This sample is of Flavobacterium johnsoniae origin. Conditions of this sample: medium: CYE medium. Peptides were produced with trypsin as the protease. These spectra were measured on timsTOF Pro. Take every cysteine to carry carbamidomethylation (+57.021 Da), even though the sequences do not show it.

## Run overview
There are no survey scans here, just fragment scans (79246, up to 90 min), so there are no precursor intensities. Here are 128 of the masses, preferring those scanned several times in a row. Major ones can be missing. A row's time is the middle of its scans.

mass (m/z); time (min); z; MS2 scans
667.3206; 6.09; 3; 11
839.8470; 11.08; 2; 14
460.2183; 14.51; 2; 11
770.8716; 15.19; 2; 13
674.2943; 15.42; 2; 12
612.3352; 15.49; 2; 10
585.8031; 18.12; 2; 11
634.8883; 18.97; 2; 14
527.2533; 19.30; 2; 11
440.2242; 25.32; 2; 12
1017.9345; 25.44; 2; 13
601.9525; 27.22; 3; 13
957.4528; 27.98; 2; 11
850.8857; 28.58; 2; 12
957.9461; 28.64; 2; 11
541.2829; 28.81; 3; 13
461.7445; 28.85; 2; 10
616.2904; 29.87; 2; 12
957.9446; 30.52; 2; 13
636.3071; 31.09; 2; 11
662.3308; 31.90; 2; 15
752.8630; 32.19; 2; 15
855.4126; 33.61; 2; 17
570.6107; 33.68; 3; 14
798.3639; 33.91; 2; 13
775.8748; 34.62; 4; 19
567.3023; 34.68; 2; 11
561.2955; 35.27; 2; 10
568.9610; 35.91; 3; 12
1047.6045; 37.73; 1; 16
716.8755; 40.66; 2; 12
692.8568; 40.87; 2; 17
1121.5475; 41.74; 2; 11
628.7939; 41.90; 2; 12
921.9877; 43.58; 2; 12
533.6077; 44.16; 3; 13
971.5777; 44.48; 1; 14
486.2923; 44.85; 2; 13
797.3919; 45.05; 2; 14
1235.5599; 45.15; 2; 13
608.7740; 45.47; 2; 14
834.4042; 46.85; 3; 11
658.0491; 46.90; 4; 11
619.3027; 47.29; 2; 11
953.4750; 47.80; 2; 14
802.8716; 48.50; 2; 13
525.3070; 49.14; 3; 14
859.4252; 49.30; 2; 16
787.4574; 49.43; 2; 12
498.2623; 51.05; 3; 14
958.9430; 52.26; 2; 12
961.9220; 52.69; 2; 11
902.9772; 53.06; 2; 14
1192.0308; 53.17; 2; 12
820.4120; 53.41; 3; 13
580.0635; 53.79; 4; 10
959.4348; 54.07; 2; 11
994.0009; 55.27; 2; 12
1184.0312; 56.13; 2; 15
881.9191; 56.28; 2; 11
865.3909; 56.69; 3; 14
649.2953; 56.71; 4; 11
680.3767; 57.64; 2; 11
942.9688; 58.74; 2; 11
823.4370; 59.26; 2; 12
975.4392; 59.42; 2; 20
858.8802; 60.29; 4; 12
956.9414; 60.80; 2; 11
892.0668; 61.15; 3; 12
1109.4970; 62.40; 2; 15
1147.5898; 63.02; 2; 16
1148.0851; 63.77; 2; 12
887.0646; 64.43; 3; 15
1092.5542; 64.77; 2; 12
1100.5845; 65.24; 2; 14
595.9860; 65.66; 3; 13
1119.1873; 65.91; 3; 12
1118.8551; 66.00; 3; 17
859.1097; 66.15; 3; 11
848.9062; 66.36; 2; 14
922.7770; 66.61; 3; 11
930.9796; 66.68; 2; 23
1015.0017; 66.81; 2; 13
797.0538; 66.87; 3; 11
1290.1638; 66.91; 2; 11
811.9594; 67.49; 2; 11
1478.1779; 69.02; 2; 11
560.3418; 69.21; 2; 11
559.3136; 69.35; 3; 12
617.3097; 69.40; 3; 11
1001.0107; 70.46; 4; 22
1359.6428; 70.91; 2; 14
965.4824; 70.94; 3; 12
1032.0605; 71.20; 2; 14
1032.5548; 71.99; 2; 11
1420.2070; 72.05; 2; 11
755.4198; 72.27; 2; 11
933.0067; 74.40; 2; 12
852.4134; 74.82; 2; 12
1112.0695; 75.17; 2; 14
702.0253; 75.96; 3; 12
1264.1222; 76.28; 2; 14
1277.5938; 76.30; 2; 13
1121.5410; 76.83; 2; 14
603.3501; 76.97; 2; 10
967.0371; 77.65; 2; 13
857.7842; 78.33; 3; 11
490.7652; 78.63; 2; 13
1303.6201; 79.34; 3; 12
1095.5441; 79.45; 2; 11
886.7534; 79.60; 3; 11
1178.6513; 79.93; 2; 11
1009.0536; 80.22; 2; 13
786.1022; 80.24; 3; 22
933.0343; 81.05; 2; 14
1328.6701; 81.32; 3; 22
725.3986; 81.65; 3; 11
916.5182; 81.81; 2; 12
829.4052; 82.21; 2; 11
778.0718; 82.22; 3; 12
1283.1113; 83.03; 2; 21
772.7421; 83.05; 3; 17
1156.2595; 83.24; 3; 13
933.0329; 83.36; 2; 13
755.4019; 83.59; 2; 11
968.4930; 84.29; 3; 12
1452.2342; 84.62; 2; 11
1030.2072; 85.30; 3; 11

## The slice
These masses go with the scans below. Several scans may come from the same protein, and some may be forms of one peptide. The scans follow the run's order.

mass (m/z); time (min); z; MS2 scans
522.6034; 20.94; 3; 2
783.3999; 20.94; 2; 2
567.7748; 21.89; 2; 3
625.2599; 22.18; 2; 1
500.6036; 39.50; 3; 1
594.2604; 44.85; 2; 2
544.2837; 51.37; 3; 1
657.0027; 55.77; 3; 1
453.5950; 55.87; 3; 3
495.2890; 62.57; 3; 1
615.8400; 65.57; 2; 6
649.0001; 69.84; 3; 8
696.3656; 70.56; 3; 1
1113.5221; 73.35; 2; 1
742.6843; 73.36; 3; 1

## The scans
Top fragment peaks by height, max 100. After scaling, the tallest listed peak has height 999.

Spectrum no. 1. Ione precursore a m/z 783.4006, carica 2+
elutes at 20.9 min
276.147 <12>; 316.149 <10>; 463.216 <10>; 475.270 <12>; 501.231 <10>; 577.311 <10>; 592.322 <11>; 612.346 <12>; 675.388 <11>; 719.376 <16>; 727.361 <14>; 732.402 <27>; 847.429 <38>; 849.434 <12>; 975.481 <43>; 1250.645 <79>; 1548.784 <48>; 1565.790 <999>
Peak labels: 316.149 is b3; 463.216 is b4; 475.270 is y4; 675.388 is y6; 719.376 is b6; 732.402 is y7; 847.429 is y8; 975.481 is y9; 1250.645 is y11; 1565.790 is precursor
Peptide call: ISDFKQDGVTAQTR - 0.99

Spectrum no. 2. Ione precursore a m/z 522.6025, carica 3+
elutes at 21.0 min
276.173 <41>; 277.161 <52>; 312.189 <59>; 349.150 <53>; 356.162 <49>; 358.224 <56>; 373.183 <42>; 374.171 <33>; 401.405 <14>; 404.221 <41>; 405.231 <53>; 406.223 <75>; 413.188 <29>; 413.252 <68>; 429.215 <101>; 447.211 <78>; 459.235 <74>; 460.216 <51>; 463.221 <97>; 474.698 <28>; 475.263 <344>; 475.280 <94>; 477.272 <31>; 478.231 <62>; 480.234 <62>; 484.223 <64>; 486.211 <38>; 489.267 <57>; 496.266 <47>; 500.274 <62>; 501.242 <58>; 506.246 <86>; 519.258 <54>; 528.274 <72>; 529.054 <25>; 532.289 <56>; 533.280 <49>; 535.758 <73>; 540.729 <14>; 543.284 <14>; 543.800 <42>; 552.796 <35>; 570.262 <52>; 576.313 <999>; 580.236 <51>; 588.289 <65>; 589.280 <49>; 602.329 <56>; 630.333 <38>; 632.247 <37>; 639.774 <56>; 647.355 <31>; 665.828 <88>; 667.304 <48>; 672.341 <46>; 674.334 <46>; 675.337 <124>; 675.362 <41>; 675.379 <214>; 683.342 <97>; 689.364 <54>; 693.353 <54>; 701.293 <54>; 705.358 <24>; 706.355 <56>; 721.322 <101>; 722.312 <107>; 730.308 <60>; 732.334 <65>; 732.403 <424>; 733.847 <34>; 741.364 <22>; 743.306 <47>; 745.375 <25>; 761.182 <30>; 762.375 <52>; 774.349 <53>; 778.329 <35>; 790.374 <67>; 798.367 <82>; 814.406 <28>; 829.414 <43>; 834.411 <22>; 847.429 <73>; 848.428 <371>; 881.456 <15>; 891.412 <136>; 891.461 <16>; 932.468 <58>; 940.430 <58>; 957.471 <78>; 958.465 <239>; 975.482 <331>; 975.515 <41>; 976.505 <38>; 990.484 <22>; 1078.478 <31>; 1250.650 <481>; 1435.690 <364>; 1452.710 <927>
The same neutral mass as scan 1, at another charge and at about the same time. The peaks in common include scan 1's b4, y4, y6, y7, y8, y9 and y11.
Peak labels: 276.173 is int. FK; 404.221 is y3; 463.221 is b4; 475.263 is y4; 478.231 is int. SDFK; 519.258 is int. DFKQ; 543.284 is y10-H2O 2+; 576.313 is y5; 674.334 is y12-H2O 2+; 675.379 is y6; 683.342 is y12 2+; 732.403 is y7; 829.414 is y8-H2O; 834.411 is b7; 847.429 is y8; 891.412 is b8; 957.471 is y9-H2O; 958.465 is y9-NH3; 975.482 is y9; 990.484 is b9; 1250.650 is y11; 1435.690 is y13-NH3; 1452.710 is y13
Peptide call: ISDFKQDGVTAQTR - 0.99

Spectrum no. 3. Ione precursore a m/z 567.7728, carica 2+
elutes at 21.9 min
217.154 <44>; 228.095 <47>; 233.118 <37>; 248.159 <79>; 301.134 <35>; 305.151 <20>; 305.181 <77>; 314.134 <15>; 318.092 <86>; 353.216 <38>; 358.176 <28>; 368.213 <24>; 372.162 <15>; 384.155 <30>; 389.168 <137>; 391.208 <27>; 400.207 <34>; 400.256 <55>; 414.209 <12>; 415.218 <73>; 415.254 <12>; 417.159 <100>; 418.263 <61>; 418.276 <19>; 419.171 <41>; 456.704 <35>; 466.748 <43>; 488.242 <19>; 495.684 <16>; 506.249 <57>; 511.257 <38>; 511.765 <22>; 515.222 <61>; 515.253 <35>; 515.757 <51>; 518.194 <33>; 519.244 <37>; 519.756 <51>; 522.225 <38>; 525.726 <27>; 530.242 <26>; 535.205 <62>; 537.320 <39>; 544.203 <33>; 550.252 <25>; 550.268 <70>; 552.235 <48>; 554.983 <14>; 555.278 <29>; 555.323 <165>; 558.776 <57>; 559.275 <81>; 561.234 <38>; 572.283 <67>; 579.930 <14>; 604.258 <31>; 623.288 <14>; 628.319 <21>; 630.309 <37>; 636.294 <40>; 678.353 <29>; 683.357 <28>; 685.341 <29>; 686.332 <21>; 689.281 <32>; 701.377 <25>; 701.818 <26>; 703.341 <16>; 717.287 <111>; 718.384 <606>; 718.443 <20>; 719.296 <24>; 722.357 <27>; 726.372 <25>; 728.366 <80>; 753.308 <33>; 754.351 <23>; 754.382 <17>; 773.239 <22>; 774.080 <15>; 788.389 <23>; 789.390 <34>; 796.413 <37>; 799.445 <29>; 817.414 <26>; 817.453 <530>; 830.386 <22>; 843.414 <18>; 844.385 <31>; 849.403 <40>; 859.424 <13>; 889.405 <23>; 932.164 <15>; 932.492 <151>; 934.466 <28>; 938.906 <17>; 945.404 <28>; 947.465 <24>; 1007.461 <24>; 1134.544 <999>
Peak labels: 248.159 is y2; 305.181 is y3; 318.092 is b3; 389.168 is a4; 400.256 is y4-H2O; 414.209 is int. YHL; 417.159 is b4; 418.263 is y4; 466.748 is y8 2+; 515.222 is int. DVYH; 555.323 is y5; 717.287 is b6; 718.384 is y6; 799.445 is y7-H2O; 817.453 is y7; 1134.544 is precursor
Peptide call: DSDVYHLGTK - 0.99

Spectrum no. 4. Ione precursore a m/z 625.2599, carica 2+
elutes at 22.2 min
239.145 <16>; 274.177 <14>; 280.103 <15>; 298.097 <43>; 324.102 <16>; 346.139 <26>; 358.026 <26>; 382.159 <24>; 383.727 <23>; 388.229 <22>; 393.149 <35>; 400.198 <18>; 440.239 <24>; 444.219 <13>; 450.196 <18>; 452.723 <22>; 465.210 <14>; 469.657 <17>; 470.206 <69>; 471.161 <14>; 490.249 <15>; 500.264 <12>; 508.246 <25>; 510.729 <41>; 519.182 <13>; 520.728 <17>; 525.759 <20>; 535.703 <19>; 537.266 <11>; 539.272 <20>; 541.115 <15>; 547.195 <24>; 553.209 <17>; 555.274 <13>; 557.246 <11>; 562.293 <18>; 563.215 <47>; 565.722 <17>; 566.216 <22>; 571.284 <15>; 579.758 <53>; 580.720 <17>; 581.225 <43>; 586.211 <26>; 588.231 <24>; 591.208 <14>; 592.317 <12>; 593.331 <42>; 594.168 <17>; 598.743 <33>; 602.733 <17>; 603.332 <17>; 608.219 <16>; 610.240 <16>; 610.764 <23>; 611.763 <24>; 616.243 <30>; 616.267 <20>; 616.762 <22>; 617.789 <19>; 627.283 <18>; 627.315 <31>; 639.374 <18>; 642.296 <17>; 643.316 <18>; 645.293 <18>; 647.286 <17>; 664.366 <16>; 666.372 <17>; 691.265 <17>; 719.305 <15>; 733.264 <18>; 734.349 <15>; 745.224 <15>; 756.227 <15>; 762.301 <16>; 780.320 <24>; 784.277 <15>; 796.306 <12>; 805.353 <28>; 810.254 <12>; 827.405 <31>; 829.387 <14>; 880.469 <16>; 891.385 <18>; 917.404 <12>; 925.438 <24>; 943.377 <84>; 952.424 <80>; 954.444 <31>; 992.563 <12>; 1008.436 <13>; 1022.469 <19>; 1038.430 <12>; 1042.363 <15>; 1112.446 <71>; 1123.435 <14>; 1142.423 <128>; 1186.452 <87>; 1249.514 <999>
Peak labels: 298.097 is b2; 346.139 is b5-H2O 2+; 470.206 is y3; 608.219 is b4; 642.296 is y5; 691.265 is b5-H2O; 762.301 is b6-H2O; 780.320 is b6; 805.353 is y6; 943.377 is b7; 952.424 is y7; 1112.446 is y8; 1249.514 is precursor
Peptide call: HCFYTAYCK - 0.99

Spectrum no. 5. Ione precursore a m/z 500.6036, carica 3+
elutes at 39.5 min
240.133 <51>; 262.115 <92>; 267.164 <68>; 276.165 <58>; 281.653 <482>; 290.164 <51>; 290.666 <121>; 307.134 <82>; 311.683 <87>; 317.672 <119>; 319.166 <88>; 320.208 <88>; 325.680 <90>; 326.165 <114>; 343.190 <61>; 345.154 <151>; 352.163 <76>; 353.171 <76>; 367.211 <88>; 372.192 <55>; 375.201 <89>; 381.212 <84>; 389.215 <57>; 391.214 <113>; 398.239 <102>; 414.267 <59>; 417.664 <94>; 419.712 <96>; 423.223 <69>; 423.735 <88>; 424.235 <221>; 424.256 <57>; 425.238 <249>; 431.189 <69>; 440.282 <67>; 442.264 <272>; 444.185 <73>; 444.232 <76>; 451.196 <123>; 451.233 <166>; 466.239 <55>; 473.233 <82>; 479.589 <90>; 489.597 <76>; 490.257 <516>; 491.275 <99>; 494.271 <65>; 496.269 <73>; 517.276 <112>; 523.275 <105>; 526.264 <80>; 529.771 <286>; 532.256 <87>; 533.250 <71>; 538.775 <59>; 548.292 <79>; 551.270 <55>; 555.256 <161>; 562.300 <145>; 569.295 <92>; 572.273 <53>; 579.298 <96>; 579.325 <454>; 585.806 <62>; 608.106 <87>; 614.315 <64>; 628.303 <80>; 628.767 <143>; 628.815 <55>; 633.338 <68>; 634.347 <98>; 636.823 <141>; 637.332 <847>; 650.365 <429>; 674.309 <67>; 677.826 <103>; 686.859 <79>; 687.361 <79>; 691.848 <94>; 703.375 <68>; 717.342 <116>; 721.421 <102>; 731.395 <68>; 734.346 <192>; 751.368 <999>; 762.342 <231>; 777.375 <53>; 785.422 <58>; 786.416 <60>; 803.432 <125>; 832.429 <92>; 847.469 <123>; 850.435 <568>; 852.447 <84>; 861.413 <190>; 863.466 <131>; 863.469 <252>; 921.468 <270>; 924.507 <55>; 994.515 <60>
Peak labels: 262.115 is int. NF; 281.653 is b5-NH3 2+; 290.164 is b5 2+; 319.166 is y5 2+; 325.680 is b6 2+; 326.165 is b3-NH3; 343.190 is b3; 372.192 is y3-NH3; 389.215 is y3; 414.267 is a4; 423.735 is b8-NH3 2+; 424.256 is b4-H2O; 425.238 is b4-NH3; 442.264 is b4; 473.233 is y4-NH3; 490.257 is y4; 529.771 is y9 2+; 562.300 is b5-NH3; 579.298 is y10 2+; 579.325 is b5; 628.303 is y11-NH3 2+; 633.338 is b6-NH3; 636.823 is y11 2+; 637.332 is y5; 650.365 is b6; 677.826 is y12-NH3 2+; 734.346 is y6-NH3; 751.368 is y6; 832.429 is y7-H2O; 850.435 is y7; 863.469 is b8; 921.468 is y8
Peptide call: KVDVHAVNFTVDR - 0.99

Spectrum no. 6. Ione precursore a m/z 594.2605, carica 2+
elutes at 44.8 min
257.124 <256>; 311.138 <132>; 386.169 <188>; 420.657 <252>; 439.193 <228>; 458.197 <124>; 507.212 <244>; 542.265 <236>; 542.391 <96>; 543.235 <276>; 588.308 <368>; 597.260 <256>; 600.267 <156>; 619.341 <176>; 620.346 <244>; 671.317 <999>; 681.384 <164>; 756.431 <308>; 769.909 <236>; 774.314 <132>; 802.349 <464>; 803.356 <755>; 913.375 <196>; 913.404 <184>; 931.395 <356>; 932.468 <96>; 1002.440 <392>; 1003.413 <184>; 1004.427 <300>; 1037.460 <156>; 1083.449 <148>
Peak labels: 257.124 is b3; 386.169 is b4; 600.267 is y4; 671.317 is y5; 802.349 is y6; 913.375 is y7-H2O; 931.395 is y7; 1002.440 is y8
Peptide call: NAAEMADFYR - 0.99

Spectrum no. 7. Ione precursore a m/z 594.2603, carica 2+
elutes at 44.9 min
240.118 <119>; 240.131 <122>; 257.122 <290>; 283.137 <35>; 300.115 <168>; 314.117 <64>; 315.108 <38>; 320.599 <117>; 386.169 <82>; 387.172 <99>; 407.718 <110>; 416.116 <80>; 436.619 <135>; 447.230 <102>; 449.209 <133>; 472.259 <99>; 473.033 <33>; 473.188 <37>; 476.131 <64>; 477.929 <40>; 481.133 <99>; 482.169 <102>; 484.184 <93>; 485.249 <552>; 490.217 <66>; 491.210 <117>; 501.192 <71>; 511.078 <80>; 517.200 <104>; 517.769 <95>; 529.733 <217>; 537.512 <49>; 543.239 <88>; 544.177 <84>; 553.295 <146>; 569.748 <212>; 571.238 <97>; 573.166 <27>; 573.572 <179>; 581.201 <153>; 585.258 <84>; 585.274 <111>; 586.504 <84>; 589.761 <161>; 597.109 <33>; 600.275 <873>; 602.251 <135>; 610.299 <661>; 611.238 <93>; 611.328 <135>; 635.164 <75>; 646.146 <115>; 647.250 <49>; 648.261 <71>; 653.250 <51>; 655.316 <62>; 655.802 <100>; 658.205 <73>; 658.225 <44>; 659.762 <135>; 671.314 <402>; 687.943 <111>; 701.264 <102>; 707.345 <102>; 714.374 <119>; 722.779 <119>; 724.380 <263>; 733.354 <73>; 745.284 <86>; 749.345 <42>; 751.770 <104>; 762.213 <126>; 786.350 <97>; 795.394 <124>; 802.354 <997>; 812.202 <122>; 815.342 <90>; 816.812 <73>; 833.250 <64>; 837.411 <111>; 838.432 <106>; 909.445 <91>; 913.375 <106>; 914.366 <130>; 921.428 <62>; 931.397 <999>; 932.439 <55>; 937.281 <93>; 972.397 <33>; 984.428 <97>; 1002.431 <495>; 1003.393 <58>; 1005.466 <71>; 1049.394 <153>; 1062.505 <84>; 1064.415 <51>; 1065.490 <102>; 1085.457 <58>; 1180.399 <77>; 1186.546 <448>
The same precursor as scan 6 and at about the same time. Recurring here: scan 6's b3, b4, y4, y5, y6, y7 and y8.
Peak labels: 257.122 is b3; 386.169 is b4; 485.249 is y3; 517.200 is b5; 585.258 is precursor-H2O 2+; 600.275 is y4; 671.314 is y5; 802.354 is y6; 913.375 is y7-H2O; 914.366 is y7-NH3; 931.397 is y7; 984.428 is y8-H2O; 1002.431 is y8
Peptide call: NAAEMADFYR - 0.99

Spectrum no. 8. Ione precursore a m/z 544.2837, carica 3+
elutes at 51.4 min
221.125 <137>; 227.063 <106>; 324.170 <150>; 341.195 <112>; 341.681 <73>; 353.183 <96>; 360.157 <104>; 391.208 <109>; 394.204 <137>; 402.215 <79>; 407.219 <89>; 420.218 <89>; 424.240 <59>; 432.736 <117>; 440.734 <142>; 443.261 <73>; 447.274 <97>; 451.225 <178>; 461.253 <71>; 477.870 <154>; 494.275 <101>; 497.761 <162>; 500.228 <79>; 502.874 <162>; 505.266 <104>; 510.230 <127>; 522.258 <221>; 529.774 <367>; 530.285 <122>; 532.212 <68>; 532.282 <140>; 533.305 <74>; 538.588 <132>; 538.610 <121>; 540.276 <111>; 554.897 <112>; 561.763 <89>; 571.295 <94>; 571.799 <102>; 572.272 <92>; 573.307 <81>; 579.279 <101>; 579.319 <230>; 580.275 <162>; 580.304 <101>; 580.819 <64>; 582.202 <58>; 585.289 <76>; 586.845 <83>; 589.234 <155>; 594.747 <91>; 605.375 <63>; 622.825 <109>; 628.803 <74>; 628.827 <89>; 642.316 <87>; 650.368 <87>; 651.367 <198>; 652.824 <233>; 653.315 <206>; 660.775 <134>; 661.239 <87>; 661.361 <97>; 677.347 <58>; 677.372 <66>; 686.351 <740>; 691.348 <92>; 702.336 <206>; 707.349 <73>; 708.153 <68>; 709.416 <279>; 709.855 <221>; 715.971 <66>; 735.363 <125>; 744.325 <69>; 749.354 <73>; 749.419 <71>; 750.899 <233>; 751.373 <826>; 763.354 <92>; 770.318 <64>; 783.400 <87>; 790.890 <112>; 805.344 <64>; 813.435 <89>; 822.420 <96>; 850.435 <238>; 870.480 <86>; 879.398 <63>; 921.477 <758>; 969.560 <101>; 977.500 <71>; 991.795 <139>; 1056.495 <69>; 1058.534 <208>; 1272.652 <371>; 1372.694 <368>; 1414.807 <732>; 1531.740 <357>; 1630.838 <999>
Relative to scan 5, the neutral mass is about 131.04 Da heavier. Recurring here: scan 5's y6, y7, y8 and y9 2+. Moved by the same mass, divided by the ion's charge: that scan's b4 to 573.307 (b5 here), b6 2+ to 391.208 (b7 2+ here).
Peak labels: 341.195 is b3-H2O; 391.208 is b7 2+; 440.734 is b8 2+; 497.761 is b9 2+; 529.774 is y9 2+; 538.610 is precursor-NH3 3+; 571.295 is b10 2+; 571.799 is b10 2+ M+1; 573.307 is b5; 677.347 is y12-H2O 2+; 686.351 is y12 2+; 751.373 is y6; 850.435 is y7; 921.477 is y8; 977.500 is b9-NH3; 1058.534 is y9; 1272.652 is y11; 1630.838 is precursor
Peptide call: MKVDVHAVNFTVDR - 0.99

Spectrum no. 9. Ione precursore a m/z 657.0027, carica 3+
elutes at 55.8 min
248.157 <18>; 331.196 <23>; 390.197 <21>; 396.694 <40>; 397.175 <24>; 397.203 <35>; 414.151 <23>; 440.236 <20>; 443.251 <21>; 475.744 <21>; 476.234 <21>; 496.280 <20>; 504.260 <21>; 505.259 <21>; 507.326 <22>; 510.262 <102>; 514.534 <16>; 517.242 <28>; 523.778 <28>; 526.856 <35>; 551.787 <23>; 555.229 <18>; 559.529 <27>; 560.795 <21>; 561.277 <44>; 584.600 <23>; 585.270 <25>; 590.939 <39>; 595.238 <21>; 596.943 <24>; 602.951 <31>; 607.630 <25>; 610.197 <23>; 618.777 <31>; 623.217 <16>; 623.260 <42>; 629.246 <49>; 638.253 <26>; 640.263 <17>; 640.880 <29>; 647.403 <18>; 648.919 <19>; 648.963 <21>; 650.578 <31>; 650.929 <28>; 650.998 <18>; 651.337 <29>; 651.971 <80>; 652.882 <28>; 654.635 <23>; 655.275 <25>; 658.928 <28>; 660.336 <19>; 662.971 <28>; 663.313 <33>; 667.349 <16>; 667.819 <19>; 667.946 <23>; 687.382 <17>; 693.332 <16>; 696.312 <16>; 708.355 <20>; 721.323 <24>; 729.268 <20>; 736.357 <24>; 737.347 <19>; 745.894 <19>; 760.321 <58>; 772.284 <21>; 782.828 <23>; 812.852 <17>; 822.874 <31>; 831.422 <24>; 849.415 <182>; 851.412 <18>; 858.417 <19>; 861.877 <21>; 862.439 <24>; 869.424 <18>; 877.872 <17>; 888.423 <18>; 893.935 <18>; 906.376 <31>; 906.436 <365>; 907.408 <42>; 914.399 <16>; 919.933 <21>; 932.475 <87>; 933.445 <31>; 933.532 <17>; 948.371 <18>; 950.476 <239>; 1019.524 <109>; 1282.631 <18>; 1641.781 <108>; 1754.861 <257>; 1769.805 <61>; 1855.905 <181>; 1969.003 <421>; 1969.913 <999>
Peak labels: 390.197 is y3; 396.694 is y7 2+; 443.251 is b4; 475.744 is b8 2+; 510.262 is y10 2+; 523.778 is b9-NH3 2+; 551.787 is b10-H2O 2+; 560.795 is b10 2+; 650.998 is precursor-H2O 3+; 651.337 is precursor-NH3 3+; 831.422 is b7-H2O; 849.415 is y8; 869.424 is y16-NH3 2+; 888.423 is y9-H2O; 906.436 is y9; 919.933 is y17-NH3 2+; 932.475 is b8-H2O; 933.445 is b8-NH3; 950.476 is b8; 1019.524 is y10; 1641.781 is y15; 1754.861 is y16; 1855.905 is y17; 1969.003 is precursor
Peptide call: ITIDKDYTIGGS[Dehydrated]GYLQDK - 0.75 / ITIDKDYTIGGSGYLQD[Dehydrated]K - 0.05

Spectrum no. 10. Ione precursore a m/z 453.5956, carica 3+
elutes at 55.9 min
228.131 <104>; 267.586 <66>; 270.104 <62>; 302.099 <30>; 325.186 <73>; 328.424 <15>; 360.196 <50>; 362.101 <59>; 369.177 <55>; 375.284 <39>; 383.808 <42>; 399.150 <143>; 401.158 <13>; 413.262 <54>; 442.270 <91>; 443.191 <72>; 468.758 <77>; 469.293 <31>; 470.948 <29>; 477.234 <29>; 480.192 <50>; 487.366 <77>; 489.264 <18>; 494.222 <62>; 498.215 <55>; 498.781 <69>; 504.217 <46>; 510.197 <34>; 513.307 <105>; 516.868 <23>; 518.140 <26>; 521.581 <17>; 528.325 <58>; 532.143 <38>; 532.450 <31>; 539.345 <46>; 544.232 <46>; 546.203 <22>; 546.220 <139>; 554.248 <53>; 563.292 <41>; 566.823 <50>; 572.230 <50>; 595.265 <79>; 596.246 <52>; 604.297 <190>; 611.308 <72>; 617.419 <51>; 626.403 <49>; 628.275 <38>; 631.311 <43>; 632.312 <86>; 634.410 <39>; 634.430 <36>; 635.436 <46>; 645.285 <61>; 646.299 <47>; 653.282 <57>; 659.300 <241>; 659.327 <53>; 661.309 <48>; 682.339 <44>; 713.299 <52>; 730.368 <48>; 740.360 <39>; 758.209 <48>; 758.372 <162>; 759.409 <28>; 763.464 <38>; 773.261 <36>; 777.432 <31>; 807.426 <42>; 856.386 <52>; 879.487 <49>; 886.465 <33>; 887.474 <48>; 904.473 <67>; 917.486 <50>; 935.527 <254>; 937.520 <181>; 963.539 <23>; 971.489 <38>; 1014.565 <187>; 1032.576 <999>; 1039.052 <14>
Peak labels: 228.131 is b2; 302.099 is int. GDE; 369.177 is int. VPGD; 399.150 is int. PGDE; 487.366 is y4; 546.220 is int. PGDEF; 634.430 is y5; 763.464 is y6; 935.527 is y8; 1014.565 is y9-H2O; 1032.576 is y9
Peptide call: INVPGDEFLVKK - 0.98

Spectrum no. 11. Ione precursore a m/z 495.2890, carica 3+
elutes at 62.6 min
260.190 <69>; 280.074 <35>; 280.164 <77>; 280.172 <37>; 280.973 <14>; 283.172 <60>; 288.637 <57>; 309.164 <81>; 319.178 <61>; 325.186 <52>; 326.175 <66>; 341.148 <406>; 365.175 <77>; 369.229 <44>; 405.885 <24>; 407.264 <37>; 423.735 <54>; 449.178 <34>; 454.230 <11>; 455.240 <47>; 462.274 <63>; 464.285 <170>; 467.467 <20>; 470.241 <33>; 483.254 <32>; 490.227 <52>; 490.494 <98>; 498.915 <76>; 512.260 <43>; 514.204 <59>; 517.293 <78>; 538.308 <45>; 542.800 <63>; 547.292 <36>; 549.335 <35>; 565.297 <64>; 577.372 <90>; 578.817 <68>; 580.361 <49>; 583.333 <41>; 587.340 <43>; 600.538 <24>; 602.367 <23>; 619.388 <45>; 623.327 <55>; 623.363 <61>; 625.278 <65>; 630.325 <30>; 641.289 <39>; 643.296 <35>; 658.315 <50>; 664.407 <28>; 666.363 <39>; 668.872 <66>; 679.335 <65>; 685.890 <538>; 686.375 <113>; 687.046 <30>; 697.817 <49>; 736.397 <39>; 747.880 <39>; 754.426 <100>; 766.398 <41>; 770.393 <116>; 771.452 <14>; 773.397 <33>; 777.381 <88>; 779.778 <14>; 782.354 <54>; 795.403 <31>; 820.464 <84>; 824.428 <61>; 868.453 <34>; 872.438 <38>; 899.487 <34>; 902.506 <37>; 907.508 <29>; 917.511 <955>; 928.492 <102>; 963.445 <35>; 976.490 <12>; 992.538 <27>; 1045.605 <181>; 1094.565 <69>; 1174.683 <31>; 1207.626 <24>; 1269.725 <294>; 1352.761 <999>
Peak labels: 326.175 is b3; 341.148 is int. PNE; 407.264 is y3; 454.230 is int. PNEI; 464.285 is y4; 549.335 is b5-H2O; 577.372 is y5; 664.407 is b6; 685.890 is y12 2+; 820.464 is y7; 899.487 is y8-H2O; 917.511 is y8; 1045.605 is y9; 1207.626 is b11-NH3; 1352.761 is y12-H2O
Peptide call: IET[Dehydrated]LKPNEIGFLK - 0.65 / IE[Dehydrated]TLKPNEIGFLK - 0.25

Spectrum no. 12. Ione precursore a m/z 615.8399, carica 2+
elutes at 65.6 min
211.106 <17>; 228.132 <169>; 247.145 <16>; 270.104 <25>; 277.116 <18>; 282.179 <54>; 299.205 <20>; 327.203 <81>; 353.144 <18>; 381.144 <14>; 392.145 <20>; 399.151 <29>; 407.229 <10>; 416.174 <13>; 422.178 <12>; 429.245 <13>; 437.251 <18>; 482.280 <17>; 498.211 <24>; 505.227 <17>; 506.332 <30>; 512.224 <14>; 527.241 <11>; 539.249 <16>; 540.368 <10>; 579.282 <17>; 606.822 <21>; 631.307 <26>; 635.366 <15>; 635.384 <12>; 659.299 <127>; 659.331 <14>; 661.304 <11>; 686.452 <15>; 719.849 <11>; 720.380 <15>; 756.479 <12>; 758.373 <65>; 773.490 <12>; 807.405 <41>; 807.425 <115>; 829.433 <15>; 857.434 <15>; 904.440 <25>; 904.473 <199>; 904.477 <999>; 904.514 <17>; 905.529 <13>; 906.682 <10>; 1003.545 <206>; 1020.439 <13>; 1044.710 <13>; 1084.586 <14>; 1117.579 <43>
Against scan 10, the neutral mass is about 128.10 Da lighter. Shared peaks include scan 10's b2. Moved by the same mass: scan 10's y5 to 506.332 (y4 here), y8 to 807.425 (y7 here), y9 to 904.477 (y8 here).
Peak labels: 211.106 is b2-NH3; 228.132 is b2; 277.116 is int. EF; 299.205 is a3; 327.203 is b3; 392.145 is int. DEF; 399.151 is int. PGDE; 407.229 is b4-NH3; 505.227 is int. DEFL; 506.332 is y4; 579.282 is b6-NH3; 635.384 is y5; 659.299 is int. PGDEFL; 807.425 is y7; 904.477 is y8; 1003.545 is y9; 1084.586 is b10; 1117.579 is y10
Peptide call: INVPGDEFLVK - 0.99

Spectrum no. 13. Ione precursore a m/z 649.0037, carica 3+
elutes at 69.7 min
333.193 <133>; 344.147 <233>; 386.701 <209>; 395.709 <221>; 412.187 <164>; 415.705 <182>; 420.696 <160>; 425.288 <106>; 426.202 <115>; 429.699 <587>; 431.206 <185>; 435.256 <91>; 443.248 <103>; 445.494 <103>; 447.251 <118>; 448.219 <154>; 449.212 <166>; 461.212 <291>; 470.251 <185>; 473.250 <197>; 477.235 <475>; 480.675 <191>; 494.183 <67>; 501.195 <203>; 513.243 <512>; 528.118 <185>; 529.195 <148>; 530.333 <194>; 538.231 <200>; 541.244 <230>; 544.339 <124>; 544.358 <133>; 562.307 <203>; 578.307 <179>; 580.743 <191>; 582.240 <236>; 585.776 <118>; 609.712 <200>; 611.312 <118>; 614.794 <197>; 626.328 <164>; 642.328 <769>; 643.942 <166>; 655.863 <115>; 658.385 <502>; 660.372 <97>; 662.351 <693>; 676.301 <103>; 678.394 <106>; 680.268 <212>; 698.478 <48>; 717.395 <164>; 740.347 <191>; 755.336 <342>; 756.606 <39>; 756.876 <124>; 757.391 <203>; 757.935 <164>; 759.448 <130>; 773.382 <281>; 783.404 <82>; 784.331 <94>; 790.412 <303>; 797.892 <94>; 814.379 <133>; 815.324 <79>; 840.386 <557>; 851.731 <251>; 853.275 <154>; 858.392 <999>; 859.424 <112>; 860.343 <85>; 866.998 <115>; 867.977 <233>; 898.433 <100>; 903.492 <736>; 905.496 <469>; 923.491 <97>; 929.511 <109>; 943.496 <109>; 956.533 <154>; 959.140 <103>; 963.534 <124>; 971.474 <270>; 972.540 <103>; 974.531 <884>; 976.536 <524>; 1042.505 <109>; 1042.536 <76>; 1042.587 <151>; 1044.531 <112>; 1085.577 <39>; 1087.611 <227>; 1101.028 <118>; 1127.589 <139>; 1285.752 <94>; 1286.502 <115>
Peak labels: 333.193 is y2; 386.701 is y6-H2O 2+; 395.709 is y6 2+; 420.696 is b7-H2O 2+; 429.699 is b7 2+; 443.248 is y7-H2O 2+; 448.219 is y3; 477.235 is b8-H2O 2+; 513.243 is b9-NH3 2+; 578.307 is b10 2+; 642.328 is b5; 662.351 is y5; 757.391 is y13-NH3 2+; 773.382 is y6-NH3; 790.412 is y6; 797.892 is b14-H2O 2+; 840.386 is b7-H2O; 858.392 is b7; 903.492 is y7; 956.533 is y8-H2O; 971.474 is b8; 974.531 is y8; 1042.505 is b9; 1087.611 is y9
Peptide call: REELNDTIALQTIDWK - 0.99

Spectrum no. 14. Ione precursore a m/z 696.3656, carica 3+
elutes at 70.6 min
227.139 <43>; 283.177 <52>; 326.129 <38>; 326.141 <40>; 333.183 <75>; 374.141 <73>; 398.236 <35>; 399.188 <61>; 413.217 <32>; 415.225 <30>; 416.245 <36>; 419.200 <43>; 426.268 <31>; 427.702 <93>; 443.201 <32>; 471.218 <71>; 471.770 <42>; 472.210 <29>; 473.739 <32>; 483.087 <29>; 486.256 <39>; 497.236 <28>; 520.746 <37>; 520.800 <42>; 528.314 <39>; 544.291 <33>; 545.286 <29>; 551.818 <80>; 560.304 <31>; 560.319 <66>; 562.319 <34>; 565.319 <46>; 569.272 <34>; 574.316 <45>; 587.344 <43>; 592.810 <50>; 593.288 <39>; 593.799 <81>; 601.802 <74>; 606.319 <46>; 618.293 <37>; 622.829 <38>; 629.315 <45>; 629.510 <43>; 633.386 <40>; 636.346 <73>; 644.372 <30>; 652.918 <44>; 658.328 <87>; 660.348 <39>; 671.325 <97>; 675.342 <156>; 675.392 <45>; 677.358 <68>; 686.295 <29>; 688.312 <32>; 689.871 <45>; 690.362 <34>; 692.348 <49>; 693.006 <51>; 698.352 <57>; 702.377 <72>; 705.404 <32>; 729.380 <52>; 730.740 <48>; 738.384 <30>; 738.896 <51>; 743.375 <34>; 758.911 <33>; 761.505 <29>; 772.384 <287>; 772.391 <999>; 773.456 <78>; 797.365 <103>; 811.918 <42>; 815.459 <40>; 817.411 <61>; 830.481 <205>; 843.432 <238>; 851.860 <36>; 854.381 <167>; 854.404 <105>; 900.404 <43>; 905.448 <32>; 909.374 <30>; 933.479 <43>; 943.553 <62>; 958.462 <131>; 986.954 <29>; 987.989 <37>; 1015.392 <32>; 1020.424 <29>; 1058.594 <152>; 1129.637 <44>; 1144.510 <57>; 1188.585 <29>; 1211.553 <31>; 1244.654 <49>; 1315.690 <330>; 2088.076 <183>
Peak labels: 333.183 is y3; 413.217 is y8-H2O 2+; 426.268 is b4; 471.218 is y9-NH3 2+; 520.800 is b10-H2O 2+; 560.319 is y5; 565.319 is b11 2+; 622.829 is b12 2+; 629.315 is y12 2+; 658.328 is y6-NH3; 675.342 is y6; 690.362 is precursor-H2O 3+; 698.352 is b14-NH3 2+; 772.391 is y7; 773.456 is b7; 830.481 is b8; 843.432 is y8; 943.553 is b9; 958.462 is y9; 1058.594 is b10; 1129.637 is b11; 1144.510 is y11; 1244.654 is b12; 1315.690 is b13
Peptide call: KLPSFSIGLDADAPDNISAR - 0.99

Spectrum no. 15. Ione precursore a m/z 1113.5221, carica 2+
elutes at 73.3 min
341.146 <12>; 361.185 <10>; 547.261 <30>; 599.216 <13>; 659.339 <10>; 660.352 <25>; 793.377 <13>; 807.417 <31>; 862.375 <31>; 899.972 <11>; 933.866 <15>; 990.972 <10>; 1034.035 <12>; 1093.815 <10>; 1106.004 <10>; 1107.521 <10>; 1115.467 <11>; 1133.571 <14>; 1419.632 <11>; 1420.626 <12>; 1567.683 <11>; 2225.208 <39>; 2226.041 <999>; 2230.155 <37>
Peak labels: 361.185 is y3; 547.261 is b4; 660.352 is b5; 807.417 is b6; 862.375 is y8; 1419.632 is y13; 1420.626 is y13 M+1; 2226.041 is precursor
Peptide call: VFYHLFPNAFQPGSEMDAR - 0.90

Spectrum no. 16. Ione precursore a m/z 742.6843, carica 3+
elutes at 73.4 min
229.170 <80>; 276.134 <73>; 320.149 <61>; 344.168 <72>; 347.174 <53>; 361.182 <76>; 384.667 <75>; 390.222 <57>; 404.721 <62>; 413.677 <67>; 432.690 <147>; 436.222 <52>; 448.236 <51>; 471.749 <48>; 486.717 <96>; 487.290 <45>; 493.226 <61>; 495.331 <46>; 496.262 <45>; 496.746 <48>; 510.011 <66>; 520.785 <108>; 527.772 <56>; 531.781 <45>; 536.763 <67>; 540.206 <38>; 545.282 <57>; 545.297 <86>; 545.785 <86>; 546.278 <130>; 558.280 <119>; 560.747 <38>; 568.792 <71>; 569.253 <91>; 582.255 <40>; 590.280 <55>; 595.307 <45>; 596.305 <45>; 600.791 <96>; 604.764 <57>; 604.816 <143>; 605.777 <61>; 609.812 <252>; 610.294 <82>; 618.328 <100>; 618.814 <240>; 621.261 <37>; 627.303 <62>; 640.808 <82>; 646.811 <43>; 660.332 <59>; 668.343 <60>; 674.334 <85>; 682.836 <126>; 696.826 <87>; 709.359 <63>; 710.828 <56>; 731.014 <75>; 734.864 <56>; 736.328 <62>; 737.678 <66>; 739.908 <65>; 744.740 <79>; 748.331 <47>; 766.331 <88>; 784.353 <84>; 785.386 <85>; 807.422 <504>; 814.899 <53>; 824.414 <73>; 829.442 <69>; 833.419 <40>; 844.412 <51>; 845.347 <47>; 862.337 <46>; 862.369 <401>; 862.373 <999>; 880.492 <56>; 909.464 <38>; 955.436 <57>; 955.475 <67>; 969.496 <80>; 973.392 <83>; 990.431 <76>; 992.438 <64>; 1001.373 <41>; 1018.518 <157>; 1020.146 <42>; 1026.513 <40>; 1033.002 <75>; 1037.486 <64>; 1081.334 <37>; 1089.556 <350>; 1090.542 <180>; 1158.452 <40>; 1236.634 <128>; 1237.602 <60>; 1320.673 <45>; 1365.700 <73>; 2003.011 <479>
The same neutral mass as scan 15, at another charge and at about the same time. The peaks in common include that scan's b6, y3 and y8.
Peak labels: 347.174 is int. AFQ; 361.182 is y3; 486.717 is y9-H2O 2+; 536.763 is b9-NH3 2+; 545.282 is b9 2+; 560.747 is y10-NH3 2+; 569.253 is y10 2+; 604.764 is y11 2+; 609.812 is b10-H2O 2+; 610.294 is b10-NH3 2+; 618.814 is b10 2+; 621.261 is y5; 674.334 is b11-NH3 2+; 682.836 is b11 2+; 807.422 is b6; 845.347 is y8-NH3; 862.373 is y8; 973.392 is y9-NH3; 990.431 is y9; 1018.518 is b8; 1089.556 is b9; 1236.634 is b10
Peptide call: VFYHLFPNAFQPGSEMDAR - 0.90

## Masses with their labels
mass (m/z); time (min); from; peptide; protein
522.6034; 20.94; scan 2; ISDFKQDGVTAQTR; Peptidase family M1, membrane alanine aminopeptidase (A5FKP8)
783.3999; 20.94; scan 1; ISDFKQDGVTAQTR; Peptidase family M1, membrane alanine aminopeptidase (A5FKP8)
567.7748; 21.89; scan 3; DSDVYHLGTK; Metal dependent phosphohydrolase (A5FBE2)
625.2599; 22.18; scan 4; HCFYTAYCK; Metal dependent phosphohydrolase (A5FBE2)
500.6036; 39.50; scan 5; KVDVHAVNFTVDR; Ribosomal subunit interface protein (A0A1J7BU74)
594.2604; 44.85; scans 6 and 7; NAAEMADFYR; Metal dependent phosphohydrolase (A5FBE2)
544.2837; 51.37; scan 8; MKVDVHAVNFTVDR; Ribosomal subunit interface protein (A0A1J7BU74)
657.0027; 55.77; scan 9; ITIDKDYTIGGS[Dehydrated]GYLQDK (site uncertain); Peptidase family M1, membrane alanine aminopeptidase (A5FKP8)
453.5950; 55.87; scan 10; INVPGDEFLVKK; Ribosomal subunit interface protein (A0A1J7BU74)
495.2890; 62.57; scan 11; IET[Dehydrated]LKPNEIGFLK (site uncertain); Peptidase family M1, membrane alanine aminopeptidase (A5FKP8)
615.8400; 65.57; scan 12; INVPGDEFLVK; Ribosomal subunit interface protein (A0A1J7BU74)
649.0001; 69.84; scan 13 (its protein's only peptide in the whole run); REELNDTIALQTIDWK; hisB (rests on one peptide)
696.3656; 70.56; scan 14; KLPSFSIGLDADAPDNISAR; asparagine synthase (glutamine-hydrolyzing) (A0A1M5PR54)
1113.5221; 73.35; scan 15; VFYHLFPNAFQPGSEMDAR; Peptidase family M1, membrane alanine aminopeptidase (A5FKP8)
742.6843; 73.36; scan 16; VFYHLFPNAFQPGSEMDAR; Peptidase family M1, membrane alanine aminopeptidase (A5FKP8)

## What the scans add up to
- Scans 1, 2, 9, 11, 15 and 16: 4 peptides of Peptidase family M1, membrane alanine aminopeptidase (Fjoh_1191, A5FKP8). These scans cover residues 77-95, 123-149 and 234-251 of its 640 residues.
- Scans 3, 4, 6 and 7: 3 peptides of Metal dependent phosphohydrolase (Fjoh_4472, A5FBE2). These scans cover residues 42-51, 127-136 and 171-179 of its 200 residues.
- Scans 5, 8, 10 and 12: 4 peptides of Ribosomal subunit interface protein (BKM63_10800, A0A1J7BU74). These scans cover residues 1-14 and 58-69 of its 100 residues.